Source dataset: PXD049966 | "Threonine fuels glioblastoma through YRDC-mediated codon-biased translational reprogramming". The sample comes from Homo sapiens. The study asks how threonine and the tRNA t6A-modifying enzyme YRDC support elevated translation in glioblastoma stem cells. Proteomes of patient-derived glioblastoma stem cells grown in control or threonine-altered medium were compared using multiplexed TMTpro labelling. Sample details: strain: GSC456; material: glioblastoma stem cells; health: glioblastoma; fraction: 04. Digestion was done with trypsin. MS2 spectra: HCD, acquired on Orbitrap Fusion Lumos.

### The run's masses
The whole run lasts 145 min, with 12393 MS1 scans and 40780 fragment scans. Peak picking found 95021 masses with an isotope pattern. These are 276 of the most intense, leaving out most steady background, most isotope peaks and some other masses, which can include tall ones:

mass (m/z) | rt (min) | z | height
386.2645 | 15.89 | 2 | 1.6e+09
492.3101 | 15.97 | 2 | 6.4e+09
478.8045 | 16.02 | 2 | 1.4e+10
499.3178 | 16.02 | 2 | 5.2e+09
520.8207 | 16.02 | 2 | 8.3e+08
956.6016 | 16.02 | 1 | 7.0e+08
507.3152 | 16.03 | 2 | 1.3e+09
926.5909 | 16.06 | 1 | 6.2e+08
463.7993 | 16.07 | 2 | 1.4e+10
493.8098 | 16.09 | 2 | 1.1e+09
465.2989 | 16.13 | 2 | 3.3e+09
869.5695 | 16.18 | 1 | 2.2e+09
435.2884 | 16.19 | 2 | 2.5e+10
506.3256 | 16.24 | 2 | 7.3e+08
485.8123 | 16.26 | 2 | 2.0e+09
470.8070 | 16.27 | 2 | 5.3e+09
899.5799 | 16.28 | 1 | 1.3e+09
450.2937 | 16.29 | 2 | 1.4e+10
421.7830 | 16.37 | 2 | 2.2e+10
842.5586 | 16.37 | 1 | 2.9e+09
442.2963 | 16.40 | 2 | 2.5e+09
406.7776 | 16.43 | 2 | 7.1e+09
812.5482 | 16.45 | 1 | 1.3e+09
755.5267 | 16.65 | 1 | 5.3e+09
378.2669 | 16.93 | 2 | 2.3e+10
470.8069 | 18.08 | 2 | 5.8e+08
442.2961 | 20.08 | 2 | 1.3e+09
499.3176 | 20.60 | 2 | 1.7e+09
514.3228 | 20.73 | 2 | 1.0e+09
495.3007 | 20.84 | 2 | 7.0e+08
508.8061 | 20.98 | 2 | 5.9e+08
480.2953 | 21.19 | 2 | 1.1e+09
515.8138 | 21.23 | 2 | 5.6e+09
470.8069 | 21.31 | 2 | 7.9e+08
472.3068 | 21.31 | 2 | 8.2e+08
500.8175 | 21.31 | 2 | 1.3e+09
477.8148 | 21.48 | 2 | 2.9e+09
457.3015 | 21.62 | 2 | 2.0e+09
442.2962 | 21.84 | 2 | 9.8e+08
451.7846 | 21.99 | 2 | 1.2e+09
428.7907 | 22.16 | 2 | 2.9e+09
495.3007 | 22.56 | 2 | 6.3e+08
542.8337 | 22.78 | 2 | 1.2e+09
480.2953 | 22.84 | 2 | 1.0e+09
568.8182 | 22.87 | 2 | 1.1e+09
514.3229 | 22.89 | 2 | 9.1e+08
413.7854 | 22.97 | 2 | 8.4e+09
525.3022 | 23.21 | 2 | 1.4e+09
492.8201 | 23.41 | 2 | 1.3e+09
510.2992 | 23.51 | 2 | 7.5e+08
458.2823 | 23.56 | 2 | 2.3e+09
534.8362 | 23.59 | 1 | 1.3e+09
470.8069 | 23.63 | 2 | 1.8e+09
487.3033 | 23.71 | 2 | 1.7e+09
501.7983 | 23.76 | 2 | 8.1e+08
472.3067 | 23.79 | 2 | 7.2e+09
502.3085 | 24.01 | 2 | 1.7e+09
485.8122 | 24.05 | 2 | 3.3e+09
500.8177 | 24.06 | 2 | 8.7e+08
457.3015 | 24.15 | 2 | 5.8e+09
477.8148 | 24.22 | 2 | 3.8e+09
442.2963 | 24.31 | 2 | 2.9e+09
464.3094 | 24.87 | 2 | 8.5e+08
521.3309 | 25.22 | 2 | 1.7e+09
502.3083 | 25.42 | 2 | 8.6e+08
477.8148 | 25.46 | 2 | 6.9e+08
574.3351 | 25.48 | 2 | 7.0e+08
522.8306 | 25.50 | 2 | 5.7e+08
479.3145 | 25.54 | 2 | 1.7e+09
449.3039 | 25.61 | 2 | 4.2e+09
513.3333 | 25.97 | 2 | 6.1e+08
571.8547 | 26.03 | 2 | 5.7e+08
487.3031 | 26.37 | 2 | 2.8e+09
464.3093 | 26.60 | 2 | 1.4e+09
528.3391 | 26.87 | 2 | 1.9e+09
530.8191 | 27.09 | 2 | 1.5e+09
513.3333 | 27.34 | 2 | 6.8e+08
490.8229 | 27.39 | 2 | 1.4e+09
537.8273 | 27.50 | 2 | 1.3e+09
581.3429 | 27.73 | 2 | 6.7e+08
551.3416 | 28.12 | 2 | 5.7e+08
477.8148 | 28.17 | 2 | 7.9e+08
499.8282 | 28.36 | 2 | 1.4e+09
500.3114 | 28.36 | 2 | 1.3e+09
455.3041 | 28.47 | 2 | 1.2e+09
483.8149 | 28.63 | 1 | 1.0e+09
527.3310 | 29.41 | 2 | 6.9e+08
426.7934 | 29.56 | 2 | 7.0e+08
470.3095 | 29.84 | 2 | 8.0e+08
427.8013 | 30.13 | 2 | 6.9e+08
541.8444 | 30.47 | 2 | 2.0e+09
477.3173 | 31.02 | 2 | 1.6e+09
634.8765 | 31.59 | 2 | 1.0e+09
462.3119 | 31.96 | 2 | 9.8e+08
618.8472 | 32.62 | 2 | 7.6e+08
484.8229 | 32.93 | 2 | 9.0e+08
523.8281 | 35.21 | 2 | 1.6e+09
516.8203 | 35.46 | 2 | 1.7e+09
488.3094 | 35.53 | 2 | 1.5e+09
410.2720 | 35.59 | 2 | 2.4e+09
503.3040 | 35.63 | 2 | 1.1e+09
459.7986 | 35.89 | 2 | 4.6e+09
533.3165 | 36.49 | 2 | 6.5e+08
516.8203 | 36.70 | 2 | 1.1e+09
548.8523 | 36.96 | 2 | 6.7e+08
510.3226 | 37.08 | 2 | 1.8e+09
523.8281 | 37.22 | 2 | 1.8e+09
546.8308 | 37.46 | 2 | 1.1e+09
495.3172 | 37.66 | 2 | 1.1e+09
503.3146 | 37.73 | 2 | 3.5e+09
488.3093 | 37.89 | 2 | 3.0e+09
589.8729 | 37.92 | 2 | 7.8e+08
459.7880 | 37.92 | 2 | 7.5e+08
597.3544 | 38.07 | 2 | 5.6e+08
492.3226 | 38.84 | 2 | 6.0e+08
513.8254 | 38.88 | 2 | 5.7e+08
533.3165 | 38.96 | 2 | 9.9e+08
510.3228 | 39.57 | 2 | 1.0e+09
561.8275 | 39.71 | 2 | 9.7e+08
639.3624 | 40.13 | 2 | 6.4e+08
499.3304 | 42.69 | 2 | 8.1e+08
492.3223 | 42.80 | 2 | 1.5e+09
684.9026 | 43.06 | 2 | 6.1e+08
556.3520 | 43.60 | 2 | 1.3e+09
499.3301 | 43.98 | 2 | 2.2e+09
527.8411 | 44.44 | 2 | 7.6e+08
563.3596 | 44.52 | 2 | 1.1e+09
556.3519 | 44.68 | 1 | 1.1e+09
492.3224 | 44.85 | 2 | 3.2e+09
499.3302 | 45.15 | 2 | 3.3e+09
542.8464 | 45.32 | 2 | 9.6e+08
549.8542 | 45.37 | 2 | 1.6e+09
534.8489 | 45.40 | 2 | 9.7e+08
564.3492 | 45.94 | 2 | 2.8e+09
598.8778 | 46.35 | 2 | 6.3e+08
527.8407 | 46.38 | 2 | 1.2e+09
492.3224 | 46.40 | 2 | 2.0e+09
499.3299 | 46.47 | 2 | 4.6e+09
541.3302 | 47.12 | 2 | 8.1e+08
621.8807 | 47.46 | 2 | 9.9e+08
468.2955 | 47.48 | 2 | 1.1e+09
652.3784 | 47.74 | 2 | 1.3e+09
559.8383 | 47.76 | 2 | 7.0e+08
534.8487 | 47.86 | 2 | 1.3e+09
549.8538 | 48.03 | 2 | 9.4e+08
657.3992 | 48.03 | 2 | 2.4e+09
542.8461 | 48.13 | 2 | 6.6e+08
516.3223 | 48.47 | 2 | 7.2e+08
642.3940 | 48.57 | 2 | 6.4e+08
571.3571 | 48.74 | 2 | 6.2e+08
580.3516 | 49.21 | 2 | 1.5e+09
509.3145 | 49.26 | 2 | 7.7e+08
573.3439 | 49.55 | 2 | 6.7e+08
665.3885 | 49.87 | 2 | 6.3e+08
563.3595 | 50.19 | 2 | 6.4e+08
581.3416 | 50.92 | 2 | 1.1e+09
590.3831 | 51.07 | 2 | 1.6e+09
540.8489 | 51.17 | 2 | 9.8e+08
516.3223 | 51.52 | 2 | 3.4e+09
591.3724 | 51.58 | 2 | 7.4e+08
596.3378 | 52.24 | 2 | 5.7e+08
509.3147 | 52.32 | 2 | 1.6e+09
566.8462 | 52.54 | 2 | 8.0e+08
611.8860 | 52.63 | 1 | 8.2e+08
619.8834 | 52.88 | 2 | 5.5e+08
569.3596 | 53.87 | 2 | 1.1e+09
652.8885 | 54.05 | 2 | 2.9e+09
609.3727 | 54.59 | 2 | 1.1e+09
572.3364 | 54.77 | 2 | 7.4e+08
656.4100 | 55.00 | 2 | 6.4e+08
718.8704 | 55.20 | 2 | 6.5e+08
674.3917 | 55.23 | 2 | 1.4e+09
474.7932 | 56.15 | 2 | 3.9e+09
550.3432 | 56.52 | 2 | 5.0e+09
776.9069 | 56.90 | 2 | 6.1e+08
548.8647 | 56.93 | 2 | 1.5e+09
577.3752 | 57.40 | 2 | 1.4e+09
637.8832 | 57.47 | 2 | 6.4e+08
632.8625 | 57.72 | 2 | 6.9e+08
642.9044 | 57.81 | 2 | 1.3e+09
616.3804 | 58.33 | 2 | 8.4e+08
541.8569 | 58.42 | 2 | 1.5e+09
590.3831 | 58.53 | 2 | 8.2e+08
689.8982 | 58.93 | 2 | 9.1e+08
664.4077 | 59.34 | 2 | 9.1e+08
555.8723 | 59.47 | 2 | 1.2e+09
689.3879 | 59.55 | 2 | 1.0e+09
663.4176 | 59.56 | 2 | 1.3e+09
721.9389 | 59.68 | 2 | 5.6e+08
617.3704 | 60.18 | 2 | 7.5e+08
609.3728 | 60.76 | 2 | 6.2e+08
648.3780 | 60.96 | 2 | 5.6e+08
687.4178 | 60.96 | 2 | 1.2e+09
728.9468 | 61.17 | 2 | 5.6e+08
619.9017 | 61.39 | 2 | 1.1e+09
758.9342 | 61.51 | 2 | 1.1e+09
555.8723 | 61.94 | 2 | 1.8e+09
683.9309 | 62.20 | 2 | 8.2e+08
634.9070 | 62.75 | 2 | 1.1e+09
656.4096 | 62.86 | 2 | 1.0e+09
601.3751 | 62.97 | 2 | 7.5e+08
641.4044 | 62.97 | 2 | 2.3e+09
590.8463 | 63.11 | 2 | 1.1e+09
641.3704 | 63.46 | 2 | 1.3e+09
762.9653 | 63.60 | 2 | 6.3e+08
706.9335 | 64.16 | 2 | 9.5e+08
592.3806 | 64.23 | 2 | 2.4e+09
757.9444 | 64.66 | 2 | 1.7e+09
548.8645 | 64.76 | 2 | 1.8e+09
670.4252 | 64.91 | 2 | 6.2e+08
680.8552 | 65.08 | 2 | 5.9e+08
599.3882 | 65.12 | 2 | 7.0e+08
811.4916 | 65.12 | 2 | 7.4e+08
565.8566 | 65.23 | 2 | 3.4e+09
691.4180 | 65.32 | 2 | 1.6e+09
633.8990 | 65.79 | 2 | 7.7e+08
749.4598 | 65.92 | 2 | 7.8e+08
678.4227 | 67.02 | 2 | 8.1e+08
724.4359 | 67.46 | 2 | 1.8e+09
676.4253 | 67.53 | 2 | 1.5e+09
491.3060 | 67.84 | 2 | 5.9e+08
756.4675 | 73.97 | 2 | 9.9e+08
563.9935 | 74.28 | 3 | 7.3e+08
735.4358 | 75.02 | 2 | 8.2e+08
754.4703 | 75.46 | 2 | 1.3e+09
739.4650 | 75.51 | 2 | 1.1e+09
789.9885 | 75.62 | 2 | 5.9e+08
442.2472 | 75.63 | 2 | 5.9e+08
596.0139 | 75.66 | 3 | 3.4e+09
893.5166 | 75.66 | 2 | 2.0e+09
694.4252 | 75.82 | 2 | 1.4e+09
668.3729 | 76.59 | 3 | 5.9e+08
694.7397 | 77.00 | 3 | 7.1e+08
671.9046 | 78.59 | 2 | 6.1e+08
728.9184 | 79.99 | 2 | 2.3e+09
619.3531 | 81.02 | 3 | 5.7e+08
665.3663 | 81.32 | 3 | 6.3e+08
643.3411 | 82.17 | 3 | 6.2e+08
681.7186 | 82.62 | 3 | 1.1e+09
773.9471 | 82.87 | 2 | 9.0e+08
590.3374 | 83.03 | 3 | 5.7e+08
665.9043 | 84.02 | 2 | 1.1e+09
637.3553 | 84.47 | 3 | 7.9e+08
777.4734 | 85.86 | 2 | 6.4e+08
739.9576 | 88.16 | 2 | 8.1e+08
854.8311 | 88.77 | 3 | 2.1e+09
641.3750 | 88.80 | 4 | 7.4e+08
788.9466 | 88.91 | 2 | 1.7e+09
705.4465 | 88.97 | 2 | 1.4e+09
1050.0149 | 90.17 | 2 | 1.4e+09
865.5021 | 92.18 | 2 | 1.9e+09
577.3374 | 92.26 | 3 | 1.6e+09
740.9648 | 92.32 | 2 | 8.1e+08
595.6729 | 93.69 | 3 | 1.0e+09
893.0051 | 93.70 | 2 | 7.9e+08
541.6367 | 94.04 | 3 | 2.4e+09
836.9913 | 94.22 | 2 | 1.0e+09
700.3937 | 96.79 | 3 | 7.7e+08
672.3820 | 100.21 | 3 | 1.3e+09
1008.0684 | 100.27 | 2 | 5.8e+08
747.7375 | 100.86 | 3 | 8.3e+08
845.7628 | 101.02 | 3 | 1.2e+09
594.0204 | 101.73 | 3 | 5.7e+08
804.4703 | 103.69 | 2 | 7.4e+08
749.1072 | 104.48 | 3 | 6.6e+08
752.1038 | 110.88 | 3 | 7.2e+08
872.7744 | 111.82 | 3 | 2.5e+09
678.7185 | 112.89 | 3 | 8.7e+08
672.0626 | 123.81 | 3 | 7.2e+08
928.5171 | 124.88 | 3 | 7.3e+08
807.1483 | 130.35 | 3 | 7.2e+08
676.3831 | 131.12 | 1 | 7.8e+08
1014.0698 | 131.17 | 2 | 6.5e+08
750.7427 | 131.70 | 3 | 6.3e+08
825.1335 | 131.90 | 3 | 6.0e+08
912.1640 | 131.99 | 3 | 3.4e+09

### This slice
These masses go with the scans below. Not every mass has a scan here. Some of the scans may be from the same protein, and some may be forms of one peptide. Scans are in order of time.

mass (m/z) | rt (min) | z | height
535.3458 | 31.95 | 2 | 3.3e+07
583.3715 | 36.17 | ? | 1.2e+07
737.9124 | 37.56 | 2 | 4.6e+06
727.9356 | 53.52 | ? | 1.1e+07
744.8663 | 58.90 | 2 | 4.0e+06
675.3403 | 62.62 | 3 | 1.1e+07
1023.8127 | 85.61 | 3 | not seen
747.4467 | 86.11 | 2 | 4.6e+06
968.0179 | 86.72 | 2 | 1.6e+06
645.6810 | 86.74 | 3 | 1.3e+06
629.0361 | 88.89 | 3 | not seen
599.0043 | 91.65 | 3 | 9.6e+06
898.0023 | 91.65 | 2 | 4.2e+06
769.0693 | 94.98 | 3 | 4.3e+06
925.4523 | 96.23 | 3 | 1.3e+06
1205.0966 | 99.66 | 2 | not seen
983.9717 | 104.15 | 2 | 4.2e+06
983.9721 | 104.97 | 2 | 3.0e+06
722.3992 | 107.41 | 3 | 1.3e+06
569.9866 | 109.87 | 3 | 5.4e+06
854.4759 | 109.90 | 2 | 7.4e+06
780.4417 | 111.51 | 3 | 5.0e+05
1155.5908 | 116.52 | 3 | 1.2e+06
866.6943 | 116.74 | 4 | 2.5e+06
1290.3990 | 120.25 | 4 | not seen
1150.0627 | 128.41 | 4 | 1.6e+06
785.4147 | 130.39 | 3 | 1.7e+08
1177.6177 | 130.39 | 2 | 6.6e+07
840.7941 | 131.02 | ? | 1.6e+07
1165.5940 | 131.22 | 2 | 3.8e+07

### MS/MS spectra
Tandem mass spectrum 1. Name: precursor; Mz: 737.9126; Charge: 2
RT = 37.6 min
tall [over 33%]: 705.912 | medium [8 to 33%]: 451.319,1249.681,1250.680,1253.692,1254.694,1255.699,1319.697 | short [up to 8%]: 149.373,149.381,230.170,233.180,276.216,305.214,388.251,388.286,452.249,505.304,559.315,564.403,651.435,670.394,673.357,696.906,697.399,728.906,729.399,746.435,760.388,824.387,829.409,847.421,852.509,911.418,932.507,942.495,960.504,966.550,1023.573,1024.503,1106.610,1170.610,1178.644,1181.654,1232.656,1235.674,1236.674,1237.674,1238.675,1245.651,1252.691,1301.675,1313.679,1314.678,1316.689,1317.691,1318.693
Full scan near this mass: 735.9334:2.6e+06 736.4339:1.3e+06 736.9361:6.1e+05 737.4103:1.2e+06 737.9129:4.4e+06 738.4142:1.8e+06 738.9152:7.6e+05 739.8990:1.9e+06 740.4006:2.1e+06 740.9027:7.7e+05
Best candidate: (tmtpro)-M(ox)GNNSSIK(tmtpro)
Confidence: 90%
Source protein: Serine/threonine-protein kinase SIK3 (SIK3, Q9Y2K2)
Fragment assignments: prec-CH4SO^2+ at 705.91; y1 at 451.32; y7 at 1023.57; b7-CH4SO at 960.50; y3 at 651.44; y2 at 564.40; b6-CH4SO at 847.42; cleaved tag at 305.21; b1 at 452.25; b7 at 1024.50; b5-CH4SO at 760.39; prec-NH3^2+ at 729.40; b4-CH4SO at 673.36; y5 at 852.51; b6 at 911.42; b3-CH4SO at 559.32; b5 at 824.39; y6 at 966.55; prec-H2O^2+ at 728.91

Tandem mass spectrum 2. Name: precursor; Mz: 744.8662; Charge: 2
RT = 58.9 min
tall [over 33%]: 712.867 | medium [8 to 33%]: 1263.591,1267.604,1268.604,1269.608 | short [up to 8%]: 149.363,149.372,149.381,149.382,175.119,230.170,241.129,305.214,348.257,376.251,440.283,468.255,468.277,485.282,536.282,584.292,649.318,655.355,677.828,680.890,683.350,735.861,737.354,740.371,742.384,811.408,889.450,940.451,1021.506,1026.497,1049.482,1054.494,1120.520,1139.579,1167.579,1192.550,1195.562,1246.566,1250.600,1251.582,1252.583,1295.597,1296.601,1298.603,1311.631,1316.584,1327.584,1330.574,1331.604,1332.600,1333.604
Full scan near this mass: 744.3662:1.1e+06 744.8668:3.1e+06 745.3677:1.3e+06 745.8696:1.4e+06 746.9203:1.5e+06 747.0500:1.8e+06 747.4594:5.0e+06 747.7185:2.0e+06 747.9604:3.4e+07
Best candidate: (tmtpro)-AC(cam)FGAENLM(ox)R
Confidence: 90%
Source protein: Guanine nucleotide-binding protein-like 3-like protein (GNL3L, Q9NVN8)
Fragment assignments: prec-CH4SO^2+ at 712.87; y9-CH4SO at 1049.48; b7 at 1054.49; b1 at 376.25; b6 at 940.45; y1 at 175.12; cleaved tag at 305.21; b5 at 811.41; y4-CH4SO at 485.28; b2 at 536.28; b4 at 740.37; a3 at 655.36; b8 at 1167.58; b3 at 683.35; y7-CH4SO at 742.38; b9-H2O at 1296.60; a8 at 1139.58; a7 at 1026.50; y8-CH4SO at 889.45; a1 at 348.26; prec-H2O^2+ at 735.86

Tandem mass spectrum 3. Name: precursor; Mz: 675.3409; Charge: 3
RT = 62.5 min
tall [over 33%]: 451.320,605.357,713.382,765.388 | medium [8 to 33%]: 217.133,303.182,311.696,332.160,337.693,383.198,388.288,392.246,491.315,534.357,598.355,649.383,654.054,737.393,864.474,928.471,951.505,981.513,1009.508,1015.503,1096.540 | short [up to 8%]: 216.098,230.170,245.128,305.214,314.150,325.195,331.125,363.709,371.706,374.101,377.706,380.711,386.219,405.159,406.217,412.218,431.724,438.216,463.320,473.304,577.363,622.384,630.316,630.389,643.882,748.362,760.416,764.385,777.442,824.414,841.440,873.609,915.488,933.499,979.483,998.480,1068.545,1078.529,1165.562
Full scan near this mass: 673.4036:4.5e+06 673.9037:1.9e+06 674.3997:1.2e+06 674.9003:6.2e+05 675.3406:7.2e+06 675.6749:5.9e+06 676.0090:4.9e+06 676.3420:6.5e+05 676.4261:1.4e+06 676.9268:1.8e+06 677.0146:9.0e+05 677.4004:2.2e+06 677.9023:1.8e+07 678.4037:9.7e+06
Best candidate: (tmtpro)-SVNC(cam)PFSSQDM(ox)K(tmtpro)
Confidence: 99%
Source protein: ATP-dependent RNA helicase A (DHX9, Q08211)
Fragment assignments: b4 at 765.39; b3 at 605.36; y1 at 451.32; y3 at 713.38; y3-CH4SO at 649.38; a4 at 737.39; int(PF-CO) at 217.13; b2 at 491.32; y2 at 598.36; b6 at 1009.51; y2-CH4SO at 534.36; y6 at 1015.50; b1 at 392.25; y5 at 928.47; y6-CH4SO at 951.51; y5-CH4SO at 864.47; a6 at 981.51; int(PFS) at 332.16; b7 at 1096.54; y4 at 841.44; int(PFS-H2O) at 314.15; int(PF) at 245.13; cleaved tag at 305.21; y4-H2O^2+ at 412.22; y4-CH4SO at 777.44; y4-NH3 at 824.41; y8^2+ at 630.32; int(SQ) at 216.10; a7 at 1068.55; int(C(cam)PF) at 405.16; a3 at 577.36; y6-NH3 at 998.48; int(SQD) at 331.13; b4-NH3 at 748.36; a2 at 463.32; b7-H2O at 1078.53; b8-H2O at 1165.56; b2-H2O at 473.30

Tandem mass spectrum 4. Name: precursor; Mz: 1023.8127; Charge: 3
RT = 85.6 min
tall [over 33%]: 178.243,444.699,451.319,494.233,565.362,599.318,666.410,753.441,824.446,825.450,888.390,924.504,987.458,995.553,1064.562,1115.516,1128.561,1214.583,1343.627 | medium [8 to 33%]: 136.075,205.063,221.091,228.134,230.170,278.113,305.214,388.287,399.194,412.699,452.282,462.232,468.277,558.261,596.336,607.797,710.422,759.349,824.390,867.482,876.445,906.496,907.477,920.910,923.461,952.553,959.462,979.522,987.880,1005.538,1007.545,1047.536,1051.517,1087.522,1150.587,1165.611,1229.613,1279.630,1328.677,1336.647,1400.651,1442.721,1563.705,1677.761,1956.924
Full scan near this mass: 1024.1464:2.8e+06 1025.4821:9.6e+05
Best candidate: (tmtpro)-FM(ox)C(cam)EVQVEGYNYTGM(ox)GNSTNK(tmtpro)
Confidence: 99%
Source protein: ATP-dependent RNA helicase A (DHX9, Q08211)
Fragment assignments: b6 at 1115.52; b4 at 888.39; b5 at 987.46; y4 at 753.44; y1 at 451.32; y6 at 924.50; y2 at 565.36; y8-CH4SO at 1064.56; b7 at 1214.58; y3 at 666.41; y8 at 1128.56; b8 at 1343.63; b2 at 599.32; b5-CH4SO at 923.46; b6-CH4SO at 1051.52; immonium Y at 136.08; b1 at 452.28; b9 at 1400.65; cleaved tag at 305.21; y9-CH4SO at 1165.61; y9 at 1229.61; b4-CH4SO at 824.39; y5 at 867.48; a5 at 959.46; b8-CH4SO at 1279.63; int(YN) at 278.11; b7-CH4SO at 1150.59; int(VQ) at 228.13; y11-CH4SO at 1442.72; y6-NH3 at 907.48; y7-CH4SO at 1007.55; b10 at 1563.71; a6 at 1087.52; b3 at 759.35; int(GM(ox)) at 205.06; y6-H2O at 906.50; y10-CH4SO at 1328.68; b9-CH4SO at 1336.65; int(GY) at 221.09; b11 at 1677.76

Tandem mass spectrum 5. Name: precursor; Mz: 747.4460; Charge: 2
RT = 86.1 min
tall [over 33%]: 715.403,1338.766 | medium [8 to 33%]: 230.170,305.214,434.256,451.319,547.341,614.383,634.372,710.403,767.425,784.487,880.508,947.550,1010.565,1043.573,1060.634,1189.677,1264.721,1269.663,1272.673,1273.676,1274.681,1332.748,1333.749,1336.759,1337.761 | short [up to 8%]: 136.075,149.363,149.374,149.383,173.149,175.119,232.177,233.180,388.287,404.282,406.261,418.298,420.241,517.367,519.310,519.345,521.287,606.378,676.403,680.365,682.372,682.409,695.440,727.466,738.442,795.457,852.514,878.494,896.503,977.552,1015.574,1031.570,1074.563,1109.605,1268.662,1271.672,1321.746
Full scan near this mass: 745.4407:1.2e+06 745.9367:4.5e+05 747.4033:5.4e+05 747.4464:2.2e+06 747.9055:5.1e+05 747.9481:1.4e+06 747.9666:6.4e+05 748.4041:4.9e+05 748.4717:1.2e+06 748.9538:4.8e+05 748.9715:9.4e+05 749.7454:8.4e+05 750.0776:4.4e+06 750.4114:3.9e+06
Best candidate: (tmtpro)-ELYGLYK(tmtpro)
Confidence: 99%
Source protein: Acyl-CoA-binding domain-containing protein 7 (ACBD7, Q8N6N7)
Fragment assignments: b1 at 434.26; y1 at 451.32; y4 at 784.49; b5 at 880.51; y2 at 614.38; b2 at 547.34; y5 at 947.55; b3 at 710.40; b4 at 767.43; y6 at 1060.63; b6 at 1043.57; cleaved tag at 305.21; a5 at 852.51; y3 at 727.47; a3 at 682.41; prec-H2O^2+ at 738.44; a2 at 519.35; a1 at 406.26; a6 at 1015.57; immonium Y at 136.08

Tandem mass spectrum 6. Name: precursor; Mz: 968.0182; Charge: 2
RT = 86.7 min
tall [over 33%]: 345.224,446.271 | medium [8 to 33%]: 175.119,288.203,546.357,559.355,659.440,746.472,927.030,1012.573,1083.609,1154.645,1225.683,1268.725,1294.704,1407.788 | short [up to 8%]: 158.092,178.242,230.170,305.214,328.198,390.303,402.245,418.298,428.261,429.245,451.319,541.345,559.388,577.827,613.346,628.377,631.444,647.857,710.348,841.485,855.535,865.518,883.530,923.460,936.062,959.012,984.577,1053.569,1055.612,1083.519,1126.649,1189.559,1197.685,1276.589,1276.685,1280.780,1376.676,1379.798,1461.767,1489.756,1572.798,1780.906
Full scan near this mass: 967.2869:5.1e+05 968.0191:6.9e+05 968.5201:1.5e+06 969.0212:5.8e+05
Best candidate: (tmtpro)-LQISHEAAAC(triox)ITGLR
Confidence: 90%
Source protein: ATP-dependent RNA helicase A (DHX9, Q08211)
Fragment assignments: y4 at 446.27; y3 at 345.22; b9 at 1225.68; y5 at 559.36; y1 at 175.12; b8 at 1154.65; b6 at 1012.57; b7 at 1083.61; b3 at 659.44; b2 at 546.36; y2 at 288.20; b4 at 746.47; b1 at 418.30; b5 at 883.53; y4-H2O at 428.26; a6 at 984.58; y4-NH3 at 429.25; cleaved tag at 305.21; a5 at 855.54; b9^2+ at 613.35; a1 at 390.30; y6 at 710.35; prec-H2O^2+ at 959.01; b11 at 1489.76; a8 at 1126.65; a3 at 631.44; y5-H2O at 541.35; b8^2+ at 577.83; a7 at 1055.61; b10 at 1376.68; b5-H2O at 865.52; y3-NH3 at 328.20; b12-H2O at 1572.80; y1-NH3 at 158.09; a9 at 1197.69; y9 at 923.46; y11 at 1189.56; y12 at 1276.59; a11 at 1461.77

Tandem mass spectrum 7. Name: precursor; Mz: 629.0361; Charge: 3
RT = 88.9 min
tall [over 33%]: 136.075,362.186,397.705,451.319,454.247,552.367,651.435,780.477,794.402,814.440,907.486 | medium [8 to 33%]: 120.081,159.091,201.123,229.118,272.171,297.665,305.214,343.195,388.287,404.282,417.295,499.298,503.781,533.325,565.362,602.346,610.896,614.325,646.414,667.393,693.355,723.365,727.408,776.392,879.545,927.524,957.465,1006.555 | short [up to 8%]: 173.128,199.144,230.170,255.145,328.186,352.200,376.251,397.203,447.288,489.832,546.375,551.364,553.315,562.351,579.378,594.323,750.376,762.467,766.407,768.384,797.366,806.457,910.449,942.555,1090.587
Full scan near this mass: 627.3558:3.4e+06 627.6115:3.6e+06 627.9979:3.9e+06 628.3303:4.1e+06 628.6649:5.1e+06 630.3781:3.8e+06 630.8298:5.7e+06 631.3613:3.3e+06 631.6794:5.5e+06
Best candidate: (tmtpro)-AAM(ox)EALVVEVTK(tmtpro)
Confidence: 99%
Source protein: ATP-dependent RNA helicase A (DHX9, Q08211)
Fragment assignments: b5 at 794.40; y1 at 451.32; y2 at 552.37; b6 at 907.49; y3 at 651.44; y4 at 780.48; y5 at 879.55; b7 at 1006.56; b5-H2O at 776.39; b4 at 723.37; int(VE) at 229.12; cleaved tag at 305.21; int(VT) at 201.12; b3 at 594.32; b2 at 447.29; y4-H2O at 762.47; int(VVE) at 328.19; b7-CH4SO at 942.56; int(VT-CO) at 173.13; b1 at 376.25; a5 at 766.41; int(VV) at 199.14

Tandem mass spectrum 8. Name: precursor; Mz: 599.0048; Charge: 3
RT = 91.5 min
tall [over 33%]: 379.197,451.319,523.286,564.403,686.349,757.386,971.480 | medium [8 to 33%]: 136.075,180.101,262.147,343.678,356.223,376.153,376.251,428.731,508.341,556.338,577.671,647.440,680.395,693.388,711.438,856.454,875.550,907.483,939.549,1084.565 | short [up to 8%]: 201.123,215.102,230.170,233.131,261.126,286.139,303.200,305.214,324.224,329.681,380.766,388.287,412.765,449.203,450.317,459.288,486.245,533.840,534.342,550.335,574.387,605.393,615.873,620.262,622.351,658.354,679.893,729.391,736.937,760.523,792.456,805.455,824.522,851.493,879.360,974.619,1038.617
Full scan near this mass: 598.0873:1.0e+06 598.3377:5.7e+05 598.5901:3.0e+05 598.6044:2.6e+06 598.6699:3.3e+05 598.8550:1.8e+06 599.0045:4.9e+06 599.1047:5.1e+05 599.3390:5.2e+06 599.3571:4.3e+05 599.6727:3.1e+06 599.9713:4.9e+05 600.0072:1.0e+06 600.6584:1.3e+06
Best candidate: (tmtpro)-AM(ox)YAVDLM(ox)LK(tmtpro)
Confidence: 99%
Source protein: Tubulin--tyrosine ligase-like protein 12 (TTLL12, Q14166)
Fragment assignments: y1 at 451.32; y2 at 564.40; b6 at 971.48; b4 at 757.39; b3 at 686.35; b2 at 523.29; y3 at 711.44; immonium Y at 136.08; y3-CH4SO at 647.44; b5 at 856.45; b6-CH4SO at 907.48; b1 at 376.25; prec-CH4SO^3+ at 577.67; y3^2+ at 356.22; y5 at 939.55; b4-CH4SO at 693.39; y5-CH4SO at 875.55; int(DLM(ox)) at 376.15; b7 at 1084.57; b5-CH4SO at 792.46; int(LM(ox)) at 261.13; y3-CH4SO^2+ at 324.22; cleaved tag at 305.21; y4 at 824.52; int(LM(ox)-CO) at 233.13; y4-CH4SO at 760.52; y4-CH4SO^2+ at 380.77; int(AVD) at 286.14; b3-CH4SO at 622.35; a3 at 658.35; y4^2+ at 412.77; y6 at 1038.62; a4 at 729.39; int(VD) at 215.10; b2-CH4SO at 459.29; int(YAVD) at 449.20; y6-CH4SO at 974.62

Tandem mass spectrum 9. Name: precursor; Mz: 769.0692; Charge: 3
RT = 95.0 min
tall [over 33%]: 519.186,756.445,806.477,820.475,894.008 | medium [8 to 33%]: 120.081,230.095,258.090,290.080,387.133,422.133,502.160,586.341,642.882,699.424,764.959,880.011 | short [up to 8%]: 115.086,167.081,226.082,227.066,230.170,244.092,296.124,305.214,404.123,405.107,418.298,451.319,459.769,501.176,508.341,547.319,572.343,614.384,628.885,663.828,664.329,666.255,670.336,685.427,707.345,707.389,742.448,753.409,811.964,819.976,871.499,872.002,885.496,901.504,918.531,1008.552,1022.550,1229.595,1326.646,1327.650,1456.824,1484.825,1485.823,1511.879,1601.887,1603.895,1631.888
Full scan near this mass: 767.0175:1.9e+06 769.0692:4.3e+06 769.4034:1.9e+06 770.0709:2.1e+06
Best candidate: (tmtpro)-LSQERPGVLLNQFPC(cam)EN
Confidence: 99%
Source protein: Tubulin--tyrosine ligase-like protein 12 (TTLL12, Q14166)
Fragment assignments: b12^2+ at 820.48; y4 at 519.19; b13^2+ at 894.01; b11^2+ at 756.45; int(PC(cam)) at 258.09; b9^2+ at 642.88; int(PC(cam)E) at 387.13; b10^2+ at 699.42; int(PC(cam)-CO) at 230.10; y3 at 422.13; int(C(cam)E) at 290.08; immonium F at 120.08; b8^2+ at 586.34; y4-NH3 at 502.16; b1 at 418.30; y2-H2O at 244.09; b13-NH3^2+ at 885.50; y5 at 666.26; b12-NH3^2+ at 811.96; cleaved tag at 305.21; y4-H2O at 501.18; b11 at 1511.88; b5^2+ at 459.77; y3-H2O at 404.12; b15^2+ at 1022.55; b5 at 918.53; y3-NH3 at 405.11; b5-NH3 at 901.50

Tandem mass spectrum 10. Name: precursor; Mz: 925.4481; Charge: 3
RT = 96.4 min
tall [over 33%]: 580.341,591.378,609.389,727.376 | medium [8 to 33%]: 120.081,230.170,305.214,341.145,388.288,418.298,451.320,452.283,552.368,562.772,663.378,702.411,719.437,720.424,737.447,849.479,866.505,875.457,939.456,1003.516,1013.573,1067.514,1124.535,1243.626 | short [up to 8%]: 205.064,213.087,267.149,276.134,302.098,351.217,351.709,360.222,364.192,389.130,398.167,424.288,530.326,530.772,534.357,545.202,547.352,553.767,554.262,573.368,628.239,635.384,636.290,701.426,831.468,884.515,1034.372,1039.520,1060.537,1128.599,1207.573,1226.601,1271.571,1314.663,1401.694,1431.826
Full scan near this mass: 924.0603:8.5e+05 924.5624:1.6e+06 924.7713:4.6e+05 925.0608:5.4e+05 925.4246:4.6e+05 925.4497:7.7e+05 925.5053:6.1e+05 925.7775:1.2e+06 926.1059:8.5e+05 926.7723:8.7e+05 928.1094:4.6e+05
Best candidate: unidentified

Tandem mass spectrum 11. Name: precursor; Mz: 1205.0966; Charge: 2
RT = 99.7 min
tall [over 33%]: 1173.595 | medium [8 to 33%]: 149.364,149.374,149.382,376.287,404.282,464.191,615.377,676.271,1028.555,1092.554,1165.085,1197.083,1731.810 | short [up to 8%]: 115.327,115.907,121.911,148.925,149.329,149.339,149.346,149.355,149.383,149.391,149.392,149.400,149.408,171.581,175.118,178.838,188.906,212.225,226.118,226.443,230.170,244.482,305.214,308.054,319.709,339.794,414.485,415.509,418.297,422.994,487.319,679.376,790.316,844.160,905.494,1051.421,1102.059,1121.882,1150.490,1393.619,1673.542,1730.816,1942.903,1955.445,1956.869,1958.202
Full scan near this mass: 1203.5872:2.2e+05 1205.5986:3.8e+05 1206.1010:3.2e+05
Best candidate: (tmtpro)-VM(ox)QPQILEVNFNPDC(cam)ER
Confidence: 99%
Source protein: Tubulin--tyrosine ligase-like protein 12 (TTLL12, Q14166)
Fragment assignments: b1 at 404.28; y3 at 464.19; b3-CH4SO at 615.38; a1 at 376.29; y5 at 676.27; b3 at 679.38; y8 at 1051.42; y9 at 1150.49; b2-CH4SO at 487.32; cleaved tag at 305.21; y14 at 1730.82; y1 at 175.12; y6 at 790.32

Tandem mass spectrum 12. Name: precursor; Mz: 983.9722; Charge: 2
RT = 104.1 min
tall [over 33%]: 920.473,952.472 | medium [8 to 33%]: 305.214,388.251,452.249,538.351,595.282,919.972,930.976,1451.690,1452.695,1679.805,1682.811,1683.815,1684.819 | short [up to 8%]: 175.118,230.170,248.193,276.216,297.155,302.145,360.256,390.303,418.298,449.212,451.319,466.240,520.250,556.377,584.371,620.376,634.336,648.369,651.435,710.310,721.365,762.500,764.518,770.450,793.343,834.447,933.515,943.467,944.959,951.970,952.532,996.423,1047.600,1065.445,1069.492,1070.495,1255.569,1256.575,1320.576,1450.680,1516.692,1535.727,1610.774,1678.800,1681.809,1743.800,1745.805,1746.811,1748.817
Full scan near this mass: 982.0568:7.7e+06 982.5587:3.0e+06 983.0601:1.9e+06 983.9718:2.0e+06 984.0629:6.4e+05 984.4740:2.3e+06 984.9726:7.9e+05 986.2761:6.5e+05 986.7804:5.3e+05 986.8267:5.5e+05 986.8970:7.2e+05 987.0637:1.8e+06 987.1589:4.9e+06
Best candidate: (tmtpro)-M(ox)PVWYIM(ox)DEFGSR
Confidence: 90%
Source protein: Tubulin--tyrosine ligase-like protein 12 (TTLL12, Q14166)
Fragment assignments: b1 at 452.25; y5 at 595.28; cleaved tag at 305.21; y12-CH4SO at 1451.69; y4 at 466.24; b3-CH4SO at 584.37; y1 at 175.12; y10-CH4SO at 1255.57; b3 at 648.37; y9-CH4SO at 1069.49; b4-CH4SO at 770.45; y6 at 710.31; prec-CH4SO^2+ at 951.97; y4-NH3 at 449.21; b5-CH4SO at 933.52; y3-NH3 at 302.15; b4 at 834.45; a3 at 620.38; y7-CH4SO at 793.34

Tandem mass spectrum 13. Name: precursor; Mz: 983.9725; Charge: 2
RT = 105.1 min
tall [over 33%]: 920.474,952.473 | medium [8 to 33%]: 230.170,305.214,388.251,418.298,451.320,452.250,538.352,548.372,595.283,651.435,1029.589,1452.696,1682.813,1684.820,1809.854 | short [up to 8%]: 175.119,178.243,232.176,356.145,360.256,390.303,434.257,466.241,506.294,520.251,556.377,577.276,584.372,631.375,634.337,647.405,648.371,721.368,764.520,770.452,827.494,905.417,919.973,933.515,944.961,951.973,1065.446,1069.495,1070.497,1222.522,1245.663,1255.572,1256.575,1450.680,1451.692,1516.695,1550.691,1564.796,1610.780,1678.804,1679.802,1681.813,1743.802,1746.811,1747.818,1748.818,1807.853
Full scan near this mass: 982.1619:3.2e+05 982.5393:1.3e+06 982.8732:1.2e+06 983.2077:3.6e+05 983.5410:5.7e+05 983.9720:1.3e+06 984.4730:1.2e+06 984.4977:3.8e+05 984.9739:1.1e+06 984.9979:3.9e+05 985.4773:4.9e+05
Same precursor as scan 12. The peaks in common include scan 12's b1, b3, y1, y4 and y5.
Best candidate: (tmtpro)-M(ox)PVWYIM(ox)DEFGSR
Confidence: 90%
Source protein: Tubulin--tyrosine ligase-like protein 12 (TTLL12, Q14166)
Fragment assignments: y5 at 595.28; b1 at 452.25; cleaved tag at 305.21; y5-H2O at 577.28; y12-CH4SO at 1451.69; y4 at 466.24; b3-CH4SO at 584.37; y1 at 175.12; y9-CH4SO isotope at 1070.50; y9-CH4SO at 1069.50; b3 at 648.37; y10-CH4SO at 1255.57; b4-CH4SO at 770.45; b5-CH4SO at 933.52; prec-CH4SO^2+ at 951.97

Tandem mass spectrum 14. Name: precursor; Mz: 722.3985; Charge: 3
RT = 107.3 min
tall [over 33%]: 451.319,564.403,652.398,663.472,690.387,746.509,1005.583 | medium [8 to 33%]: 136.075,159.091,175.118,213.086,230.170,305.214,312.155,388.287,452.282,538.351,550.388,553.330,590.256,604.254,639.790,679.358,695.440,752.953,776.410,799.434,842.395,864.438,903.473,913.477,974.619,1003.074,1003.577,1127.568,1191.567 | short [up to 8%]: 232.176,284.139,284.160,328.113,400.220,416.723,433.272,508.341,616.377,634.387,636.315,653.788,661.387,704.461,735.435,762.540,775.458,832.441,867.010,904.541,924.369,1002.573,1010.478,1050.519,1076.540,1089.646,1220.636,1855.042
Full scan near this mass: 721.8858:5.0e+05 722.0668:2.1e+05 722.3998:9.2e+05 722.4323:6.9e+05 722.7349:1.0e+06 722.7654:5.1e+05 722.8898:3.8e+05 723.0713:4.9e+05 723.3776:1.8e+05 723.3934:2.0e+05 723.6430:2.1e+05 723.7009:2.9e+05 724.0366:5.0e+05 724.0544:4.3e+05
Best candidate: (tmtpro)-FTVM(ox)NYDPDVVLK(tmtpro)
Confidence: 99%
Source protein: Tubulin--tyrosine ligase-like protein 12 (TTLL12, Q14166)
Fragment assignments: y1 at 451.32; y2 at 564.40; y3 at 663.47; b3 at 652.40; b7 at 1191.57; int(PDV) at 312.16; y6 at 974.62; immonium Y at 136.08; cleaved tag at 305.21; b7-CH4SO at 1127.57; b4 at 799.43; b2 at 553.33; b5 at 913.48; b1 at 452.28; b6 at 1076.54; int(DPD) at 328.11; y4 at 762.54; b3-H2O at 634.39; y7 at 1089.65; b4-CH4SO at 735.44

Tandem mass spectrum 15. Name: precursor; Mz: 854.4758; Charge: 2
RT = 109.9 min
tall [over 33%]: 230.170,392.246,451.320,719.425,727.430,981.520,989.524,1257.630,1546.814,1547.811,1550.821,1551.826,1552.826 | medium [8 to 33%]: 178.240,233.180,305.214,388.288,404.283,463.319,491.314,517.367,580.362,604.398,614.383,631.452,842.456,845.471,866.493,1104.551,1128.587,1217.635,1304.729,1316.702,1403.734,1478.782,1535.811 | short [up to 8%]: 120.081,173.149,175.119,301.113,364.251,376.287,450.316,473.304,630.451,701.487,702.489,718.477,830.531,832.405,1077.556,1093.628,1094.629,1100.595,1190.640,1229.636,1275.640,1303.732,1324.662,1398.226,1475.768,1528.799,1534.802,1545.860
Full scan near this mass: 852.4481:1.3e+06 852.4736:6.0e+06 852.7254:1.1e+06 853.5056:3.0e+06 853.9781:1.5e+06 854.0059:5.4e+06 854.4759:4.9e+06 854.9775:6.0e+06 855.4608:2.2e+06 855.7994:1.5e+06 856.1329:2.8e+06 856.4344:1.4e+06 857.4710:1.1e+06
Best candidate: (tmtpro)-SVLDFDFEK(tmtpro)
Confidence: 99%
Source protein: Ubiquitin carboxyl-terminal hydrolase 39 (USP39, Q53GS9)
Fragment assignments: b4 at 719.43; b6 at 981.52; y1 at 451.32; y3 at 727.43; y5 at 989.52; b1 at 392.25; b8 at 1257.63; b2 at 491.31; cleaved tag at 305.21; b3 at 604.40; y7 at 1217.64; y4 at 842.46; y6 at 1104.55; b7 at 1128.59; y2 at 580.36; prec-H2O^2+ at 845.47; b5 at 866.49; y8 at 1316.70; a2 at 463.32; immonium F at 120.08; b2-H2O at 473.30; a8 at 1229.64; a7 at 1100.60; a1 at 364.25

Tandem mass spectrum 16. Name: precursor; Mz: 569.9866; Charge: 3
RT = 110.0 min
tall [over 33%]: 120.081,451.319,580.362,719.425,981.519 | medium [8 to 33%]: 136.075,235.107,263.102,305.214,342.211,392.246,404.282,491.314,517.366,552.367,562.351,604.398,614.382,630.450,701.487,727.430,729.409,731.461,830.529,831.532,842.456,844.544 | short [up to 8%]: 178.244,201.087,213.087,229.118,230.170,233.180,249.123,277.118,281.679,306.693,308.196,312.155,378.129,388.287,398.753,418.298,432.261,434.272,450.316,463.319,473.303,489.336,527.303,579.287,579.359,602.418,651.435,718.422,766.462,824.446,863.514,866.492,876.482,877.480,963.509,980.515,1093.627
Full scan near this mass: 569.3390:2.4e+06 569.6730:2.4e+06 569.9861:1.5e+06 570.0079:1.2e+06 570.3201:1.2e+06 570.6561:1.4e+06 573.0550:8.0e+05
Same neutral mass as scan 15, in a different charge state and at about the same time. The peaks in common include that scan's b3, b4, b5, b6, y1, y2, y3 and y4.
Best candidate: (tmtpro)-SVLDFDFEK(tmtpro)
Confidence: 99%
Source protein: Ubiquitin carboxyl-terminal hydrolase 39 (USP39, Q53GS9)
Fragment assignments: y1 at 451.32; immonium F at 120.08; b4 at 719.43; b6 at 981.52; y2 at 580.36; b2 at 491.31; b3 at 604.40; int(DF-CO) at 235.11; y3 at 727.43; int(DF) at 263.10; b1 at 392.25; y2-H2O at 562.35; y4 at 842.46; cleaved tag at 305.21; int(DFD) at 378.13; b5 at 866.49; int(FE-CO) at 249.12; int(FE) at 277.12; y2-H2O^2+ at 281.68; int(LD) at 229.12; a2 at 463.32; b6-H2O at 963.51; b2-H2O at 473.30; y4-H2O at 824.45
Likely interfering peptide: (tmtpro)-LALELPDVTK(tmtpro), charge 3, m/z 569.69; its peaks: b2 at 489.34; y2 at 552.37; b3 at 602.42; y3 at 651.44; b4 at 731.46; y4 at 766.46; b5 at 844.54; y5 at 863.51

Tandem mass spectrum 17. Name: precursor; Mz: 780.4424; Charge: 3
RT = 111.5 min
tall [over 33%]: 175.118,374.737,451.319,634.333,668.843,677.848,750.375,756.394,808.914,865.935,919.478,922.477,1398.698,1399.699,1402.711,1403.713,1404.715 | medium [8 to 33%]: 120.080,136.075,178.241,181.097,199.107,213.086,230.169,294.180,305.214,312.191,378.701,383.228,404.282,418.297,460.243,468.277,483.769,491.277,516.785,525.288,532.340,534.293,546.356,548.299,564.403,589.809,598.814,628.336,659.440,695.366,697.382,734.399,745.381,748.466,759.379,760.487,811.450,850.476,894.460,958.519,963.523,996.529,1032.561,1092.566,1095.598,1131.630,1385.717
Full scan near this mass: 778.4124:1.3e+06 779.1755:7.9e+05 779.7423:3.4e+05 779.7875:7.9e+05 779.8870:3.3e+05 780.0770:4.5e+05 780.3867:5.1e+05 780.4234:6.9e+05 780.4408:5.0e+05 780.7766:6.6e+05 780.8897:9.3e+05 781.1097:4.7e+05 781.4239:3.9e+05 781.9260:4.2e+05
Best candidate: (tmtpro)-VQSDGQIVLVDDW(ox)IK(tmtpro)
Confidence: 70%
Source protein: ATP-dependent RNA helicase A (DHX9, Q08211), if the peptide is right
Fragment assignments: y1 at 451.32; b6 at 919.48; y3-H2O at 748.47; y2 at 564.40; b7 at 1032.56; y5 at 996.53; b2 at 532.34; cleaved tag at 305.21; b1 at 404.28; b8 at 1131.63; b4 at 734.40; y6^2+ at 548.30; y6 at 1095.60

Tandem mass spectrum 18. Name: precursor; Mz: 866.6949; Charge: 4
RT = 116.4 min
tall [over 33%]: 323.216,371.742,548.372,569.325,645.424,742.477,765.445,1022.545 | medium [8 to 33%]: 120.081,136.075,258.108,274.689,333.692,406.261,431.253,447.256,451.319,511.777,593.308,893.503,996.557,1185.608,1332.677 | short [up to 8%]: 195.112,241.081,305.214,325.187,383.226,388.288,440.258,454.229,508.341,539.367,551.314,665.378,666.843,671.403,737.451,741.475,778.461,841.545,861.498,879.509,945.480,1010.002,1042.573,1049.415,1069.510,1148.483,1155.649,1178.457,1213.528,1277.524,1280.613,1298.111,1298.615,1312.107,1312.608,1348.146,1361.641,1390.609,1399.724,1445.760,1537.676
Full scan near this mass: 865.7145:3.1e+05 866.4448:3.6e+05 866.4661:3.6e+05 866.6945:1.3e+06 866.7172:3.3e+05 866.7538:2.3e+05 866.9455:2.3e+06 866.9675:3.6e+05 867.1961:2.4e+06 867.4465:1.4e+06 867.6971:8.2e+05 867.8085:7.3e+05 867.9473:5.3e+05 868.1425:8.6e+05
Best candidate: (tmtpro)-TYPVQEYFLEDC(cam)IQM(ox)THFVPPPK(tmtpro)
Confidence: 99%
Source protein: ATP-dependent RNA helicase A (DHX9, Q08211)
Fragment assignments: y4 at 742.48; b2 at 569.33; b4 at 765.45; y4^2+ at 371.74; y2 at 548.37; b6 at 1022.55; y3 at 645.42; y3^2+ at 323.22; immonium Y at 136.08; y1 at 451.32; int(QE) at 258.11; b5 at 893.50; b7 at 1185.61; y2^2+ at 274.69; immonium F at 120.08; b1 at 406.26; b8 at 1332.68; b18^2+ isotope at 1312.61; a4 at 737.45; y5 at 841.55; int(PVQE) at 454.23; int(PVQ) at 325.19; y14^2+ at 1010.00; b2-H2O at 551.31; int(PP) at 195.11; y13^2+ at 945.48; b19^2+ at 1361.64; cleaved tag at 305.21; b9 at 1445.76; b18^2+ at 1312.11

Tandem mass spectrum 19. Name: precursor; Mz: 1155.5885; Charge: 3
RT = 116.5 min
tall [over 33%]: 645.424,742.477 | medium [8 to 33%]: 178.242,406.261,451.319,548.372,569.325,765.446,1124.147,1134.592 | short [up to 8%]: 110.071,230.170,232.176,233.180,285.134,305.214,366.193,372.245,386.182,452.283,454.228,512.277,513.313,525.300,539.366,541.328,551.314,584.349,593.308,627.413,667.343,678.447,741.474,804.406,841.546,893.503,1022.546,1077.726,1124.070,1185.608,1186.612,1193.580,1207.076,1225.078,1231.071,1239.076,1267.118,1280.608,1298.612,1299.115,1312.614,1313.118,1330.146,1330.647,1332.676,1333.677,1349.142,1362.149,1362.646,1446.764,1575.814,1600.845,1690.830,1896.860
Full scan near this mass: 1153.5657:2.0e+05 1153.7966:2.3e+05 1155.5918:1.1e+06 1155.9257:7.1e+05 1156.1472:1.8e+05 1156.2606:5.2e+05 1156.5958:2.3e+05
Best candidate: (tmtpro)-TYPVQEYFLEDC(cam)IQM(ox)THFVPPPK(tmtpro) with an M+1 precursor
Confidence: 60%
Close rivals: (tmtpro)-TYPVQEYFLEDC(cam)IQ(deam)M(ox)THFVPPPK(tmtpro), 20%
Source protein: ATP-dependent RNA helicase A (DHX9, Q08211), if the peptide is right
Fragment assignments for the leading candidate: y4 at 742.48; y3 at 645.42; y2 at 548.37; b2 at 569.33; y1 at 451.32; b1 at 406.26; b4 at 765.45; b6 at 1022.55; y5 at 841.55; b7 isotope at 1186.61; b5 at 893.50; b8 isotope at 1333.68; cleaved tag at 305.21; immonium H at 110.07; b7 at 1185.61; int(HF) at 285.13; int(PVQE) at 454.23; b2-H2O at 551.31; a2 at 541.33; b8 at 1332.68; y3-H2O at 627.41; int(THF) at 386.18

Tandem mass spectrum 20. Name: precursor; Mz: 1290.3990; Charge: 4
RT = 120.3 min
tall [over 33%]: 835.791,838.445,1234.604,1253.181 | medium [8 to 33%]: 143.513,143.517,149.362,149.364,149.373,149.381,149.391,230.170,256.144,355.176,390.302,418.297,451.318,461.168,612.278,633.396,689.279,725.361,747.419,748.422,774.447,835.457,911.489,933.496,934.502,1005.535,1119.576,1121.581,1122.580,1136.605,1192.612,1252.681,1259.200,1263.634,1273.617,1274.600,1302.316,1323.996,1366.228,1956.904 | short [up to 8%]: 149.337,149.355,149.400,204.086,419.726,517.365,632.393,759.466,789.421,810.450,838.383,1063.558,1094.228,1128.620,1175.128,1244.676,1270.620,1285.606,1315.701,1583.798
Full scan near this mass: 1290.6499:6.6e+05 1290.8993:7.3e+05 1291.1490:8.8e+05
Best candidate: (tmtpro)-C(cam)M(ox)LLPWAPTDM(ox)LDLSSC(cam)TPEPPAEHYQAILEENK(tmtpro)EK(tmtpro)
Confidence: 60%
Source protein: Tubulin--tyrosine ligase-like protein 12 (TTLL12, Q14166), if the peptide is right
Fragment assignments: b4 at 838.45; y16^2+ isotope at 1253.18; b7 at 1192.61; y16^2+ at 1252.68; b4-CH4SO at 774.45; b3 at 725.36; y1 at 451.32; int(PTDM(ox)LD) at 689.28; b2 at 612.28; int(PWA) at 355.18; int(PTDM(ox)) at 461.17; b6 at 1121.58; y16^3+ at 835.46; b7-CH4SO at 1128.62; a4 at 810.45

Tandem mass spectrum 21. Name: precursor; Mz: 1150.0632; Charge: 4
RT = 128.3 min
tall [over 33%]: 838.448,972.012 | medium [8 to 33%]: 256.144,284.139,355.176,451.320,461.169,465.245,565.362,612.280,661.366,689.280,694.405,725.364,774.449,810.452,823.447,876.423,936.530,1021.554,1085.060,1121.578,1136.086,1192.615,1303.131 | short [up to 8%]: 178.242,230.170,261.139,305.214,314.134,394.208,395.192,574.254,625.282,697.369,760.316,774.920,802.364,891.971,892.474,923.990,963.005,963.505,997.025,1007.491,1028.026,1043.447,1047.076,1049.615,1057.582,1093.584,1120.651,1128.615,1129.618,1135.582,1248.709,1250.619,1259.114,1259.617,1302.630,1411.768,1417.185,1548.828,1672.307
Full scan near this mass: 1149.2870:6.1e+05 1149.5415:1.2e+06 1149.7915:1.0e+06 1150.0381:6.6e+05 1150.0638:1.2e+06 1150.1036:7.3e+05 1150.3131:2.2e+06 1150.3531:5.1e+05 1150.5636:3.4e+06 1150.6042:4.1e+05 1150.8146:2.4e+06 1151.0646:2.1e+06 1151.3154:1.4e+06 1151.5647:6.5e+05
Best candidate: (tmtpro)-C(cam)M(ox)LLPWAPTDM(ox)LDLSSC(cam)TPEPPAEHYQAILEENK(tmtpro)
Confidence: 99%
Source protein: Tubulin--tyrosine ligase-like protein 12 (TTLL12, Q14166)
Fragment assignments: b4 at 838.45; y14^2+ at 972.01; b7 at 1192.62; b3 at 725.36; b4-CH4SO at 774.45; int(PTDM(ox)LD) at 689.28; b6 at 1121.58; y16^2+ at 1085.06; y5 at 936.53; y4 at 823.45; b2 at 612.28; y3 at 694.41; y1 at 451.32; y2 at 565.36; y20^2+ isotope at 1303.13; int(PWA) at 355.18; int(PW) at 284.14; int(PW-CO) at 256.14; b1 at 465.25; y17^2+ isotope at 1136.09; int(PTDM(ox)) at 461.17; b3-CH4SO at 661.37; a4 at 810.45; y19^2+ isotope at 1259.62; b7-CH4SO isotope at 1129.62; y6 at 1049.62; b7-CH4SO at 1128.62; y14-NH3^2+ at 963.51; a3 at 697.37; y20^2+ at 1302.63; int(EPPA) at 395.19; a6 at 1093.58; y7 at 1120.65; y9 at 1411.77; int(PTDM(ox)L) at 574.25; y10^2+ at 774.92; int(PTD) at 314.13; cleaved tag at 305.21; y19^2+ at 1259.11; y8 at 1248.71; b6-CH4SO at 1057.58; y17^2+ at 1135.58; y14-H2O^2+ at 963.01; y10 at 1548.83; y15-NH3^2+ at 1028.03

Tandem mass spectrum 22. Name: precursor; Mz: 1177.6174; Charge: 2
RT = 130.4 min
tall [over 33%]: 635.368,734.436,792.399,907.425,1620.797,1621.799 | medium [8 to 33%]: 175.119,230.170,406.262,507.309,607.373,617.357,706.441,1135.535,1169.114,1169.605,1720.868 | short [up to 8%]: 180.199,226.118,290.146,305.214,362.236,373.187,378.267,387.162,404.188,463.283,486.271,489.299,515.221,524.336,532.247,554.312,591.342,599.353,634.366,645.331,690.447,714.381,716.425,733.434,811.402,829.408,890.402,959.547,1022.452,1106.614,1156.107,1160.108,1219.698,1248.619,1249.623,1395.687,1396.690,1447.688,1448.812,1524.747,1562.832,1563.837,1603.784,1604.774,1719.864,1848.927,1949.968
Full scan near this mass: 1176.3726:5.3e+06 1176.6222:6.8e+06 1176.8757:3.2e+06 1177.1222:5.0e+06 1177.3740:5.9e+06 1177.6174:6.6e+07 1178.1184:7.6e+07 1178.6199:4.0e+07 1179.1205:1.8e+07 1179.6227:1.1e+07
Best candidate: (tmtpro)-TTQVPQFILDDFIQNDR
Confidence: 99%
Source protein: ATP-dependent RNA helicase A (DHX9, Q08211)
Fragment assignments: b3 at 635.37; b4 at 734.44; y6 at 792.40; y7 at 907.43; y13 at 1620.80; a4 at 706.44; b1 at 406.26; y1 at 175.12; prec-NH3^2+ isotope at 1169.61; b2 at 507.31; a3 at 607.37; b3-H2O at 617.36; prec-NH3^2+ at 1169.11; y9 at 1135.54; y4 at 532.25; y8 at 1022.45; y10 isotope at 1249.62; cleaved tag at 305.21; y10 at 1248.62; int(PQF) at 373.19; int(PQ) at 226.12; b6 at 959.55; b7 at 1106.61; a1 at 378.27; b8 at 1219.70; y13-NH3 isotope at 1604.77; int(PQFI) at 486.27; y3 at 404.19; y11 at 1395.69; y5 at 645.33; y13-NH3 at 1603.78; b11 isotope at 1563.84; b2-H2O at 489.30; y3-NH3 at 387.16; b4-H2O at 716.43; y14 at 1719.86; int(PQFILD) at 714.38; y4-NH3 at 515.22; int(PQFIL) at 599.35; y7-NH3 at 890.40; b11 at 1562.83; y2 at 290.15

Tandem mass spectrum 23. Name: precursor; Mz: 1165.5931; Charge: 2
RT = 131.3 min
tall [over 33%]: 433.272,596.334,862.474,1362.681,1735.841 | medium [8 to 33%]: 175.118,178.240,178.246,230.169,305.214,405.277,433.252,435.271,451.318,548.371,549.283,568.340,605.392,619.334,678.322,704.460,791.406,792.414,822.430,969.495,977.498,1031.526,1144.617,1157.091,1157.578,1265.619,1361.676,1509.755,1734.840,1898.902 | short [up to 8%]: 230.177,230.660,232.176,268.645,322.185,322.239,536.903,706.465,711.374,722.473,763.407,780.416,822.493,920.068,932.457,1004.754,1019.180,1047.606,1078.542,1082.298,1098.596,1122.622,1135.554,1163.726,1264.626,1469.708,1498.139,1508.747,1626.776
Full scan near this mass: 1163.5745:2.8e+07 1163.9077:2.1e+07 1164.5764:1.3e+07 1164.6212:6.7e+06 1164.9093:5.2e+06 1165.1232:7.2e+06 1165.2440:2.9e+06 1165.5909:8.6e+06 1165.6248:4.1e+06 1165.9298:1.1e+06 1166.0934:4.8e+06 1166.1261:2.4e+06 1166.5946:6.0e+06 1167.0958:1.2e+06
Best candidate: (tmtpro)-QYPEFPWTDVQAEIFR
Confidence: 99%
Source protein: Tubulin--tyrosine ligase-like protein 12 (TTLL12, Q14166)
Fragment assignments: b1 at 433.27; b2 at 596.33; y7 at 862.47; y11 isotope at 1362.68; b5 at 969.50; y11 at 1361.68; a2 at 568.34; cleaved tag at 305.21; a1 at 405.28; y14 at 1734.84; y8 at 977.50; b4 at 822.43; y1 at 175.12; y10 isotope at 1265.62; y3 at 435.27; y10 at 1264.63; y6 at 763.41; y9 at 1078.54; y12 at 1508.75; y2 at 322.19

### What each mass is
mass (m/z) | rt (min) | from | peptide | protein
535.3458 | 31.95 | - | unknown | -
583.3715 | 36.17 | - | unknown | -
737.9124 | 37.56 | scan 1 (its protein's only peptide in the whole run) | (tmtpro)-M(ox)GNNSSIK(tmtpro) | SIK3 (rests on one peptide)
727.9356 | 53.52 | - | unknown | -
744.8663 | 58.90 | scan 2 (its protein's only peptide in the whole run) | (tmtpro)-AC(cam)FGAENLM(ox)R | GNL3L (rests on one peptide)
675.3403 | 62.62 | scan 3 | (tmtpro)-SVNC(cam)PFSSQDM(ox)K(tmtpro) | DHX9
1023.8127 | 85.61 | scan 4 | (tmtpro)-FM(ox)C(cam)EVQVEGYNYTGM(ox)GNSTNK(tmtpro) | DHX9
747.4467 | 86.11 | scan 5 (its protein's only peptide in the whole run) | (tmtpro)-ELYGLYK(tmtpro) | ACBD7 (rests on one peptide)
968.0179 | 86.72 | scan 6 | (tmtpro)-LQISHEAAAC(triox)ITGLR | DHX9
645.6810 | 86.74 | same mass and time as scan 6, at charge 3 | (tmtpro)-LQISHEAAAC(triox)ITGLR | DHX9
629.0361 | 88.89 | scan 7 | (tmtpro)-AAM(ox)EALVVEVTK(tmtpro) | DHX9
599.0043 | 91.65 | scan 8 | (tmtpro)-AM(ox)YAVDLM(ox)LK(tmtpro) | TTLL12
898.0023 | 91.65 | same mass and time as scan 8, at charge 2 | (tmtpro)-AM(ox)YAVDLM(ox)LK(tmtpro) | TTLL12
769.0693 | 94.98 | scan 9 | (tmtpro)-LSQERPGVLLNQFPC(cam)EN | TTLL12
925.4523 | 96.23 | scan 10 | unknown | -
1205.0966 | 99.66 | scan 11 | (tmtpro)-VM(ox)QPQILEVNFNPDC(cam)ER | TTLL12
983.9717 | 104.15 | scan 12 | (tmtpro)-M(ox)PVWYIM(ox)DEFGSR | TTLL12
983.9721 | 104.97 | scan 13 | (tmtpro)-M(ox)PVWYIM(ox)DEFGSR | TTLL12
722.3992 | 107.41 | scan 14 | (tmtpro)-FTVM(ox)NYDPDVVLK(tmtpro) | TTLL12
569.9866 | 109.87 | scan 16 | (tmtpro)-SVLDFDFEK(tmtpro) | USP39
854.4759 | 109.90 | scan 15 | (tmtpro)-SVLDFDFEK(tmtpro) | USP39
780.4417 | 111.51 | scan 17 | (tmtpro)-VQSDGQIVLVDDW(ox)IK(tmtpro) (uncertain) | DHX9, if the peptide is right
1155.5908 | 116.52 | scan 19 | (tmtpro)-TYPVQEYFLEDC(cam)IQM(ox)THFVPPPK(tmtpro) with an M+1 precursor (uncertain) | DHX9, if the peptide is right
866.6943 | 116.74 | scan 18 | (tmtpro)-TYPVQEYFLEDC(cam)IQM(ox)THFVPPPK(tmtpro) | DHX9
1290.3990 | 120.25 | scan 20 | (tmtpro)-C(cam)M(ox)LLPWAPTDM(ox)LDLSSC(cam)TPEPPAEHYQAILEENK(tmtpro)EK(tmtpro) (uncertain) | TTLL12, if the peptide is right
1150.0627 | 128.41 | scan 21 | (tmtpro)-C(cam)M(ox)LLPWAPTDM(ox)LDLSSC(cam)TPEPPAEHYQAILEENK(tmtpro) | TTLL12
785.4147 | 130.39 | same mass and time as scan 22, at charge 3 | (tmtpro)-TTQVPQFILDDFIQNDR | DHX9
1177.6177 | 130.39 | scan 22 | (tmtpro)-TTQVPQFILDDFIQNDR | DHX9
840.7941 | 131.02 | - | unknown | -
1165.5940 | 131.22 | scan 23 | (tmtpro)-QYPEFPWTDVQAEIFR | TTLL12

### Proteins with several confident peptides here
- Scans 3, 4, 6, 7, 18 and 22: 6 peptides of ATP-dependent RNA helicase A (DHX9, Q08211). These scans cover residues 34-54, 418-434, 567-589, 1026-1037 and 1090-1116 of its 1270 residues. Scans 17 and 19 may belong here too.
- Scans 8, 9, 11, 12, 13, 14, 21 and 23: 7 peptides of Tubulin--tyrosine ligase-like protein 12 (TTLL12, Q14166). These scans cover residues 188-200, 254-287, 347-363, 512-524, 538-553, 579-588 and 598-614 of its 644 residues. Scan 20 may belong here too.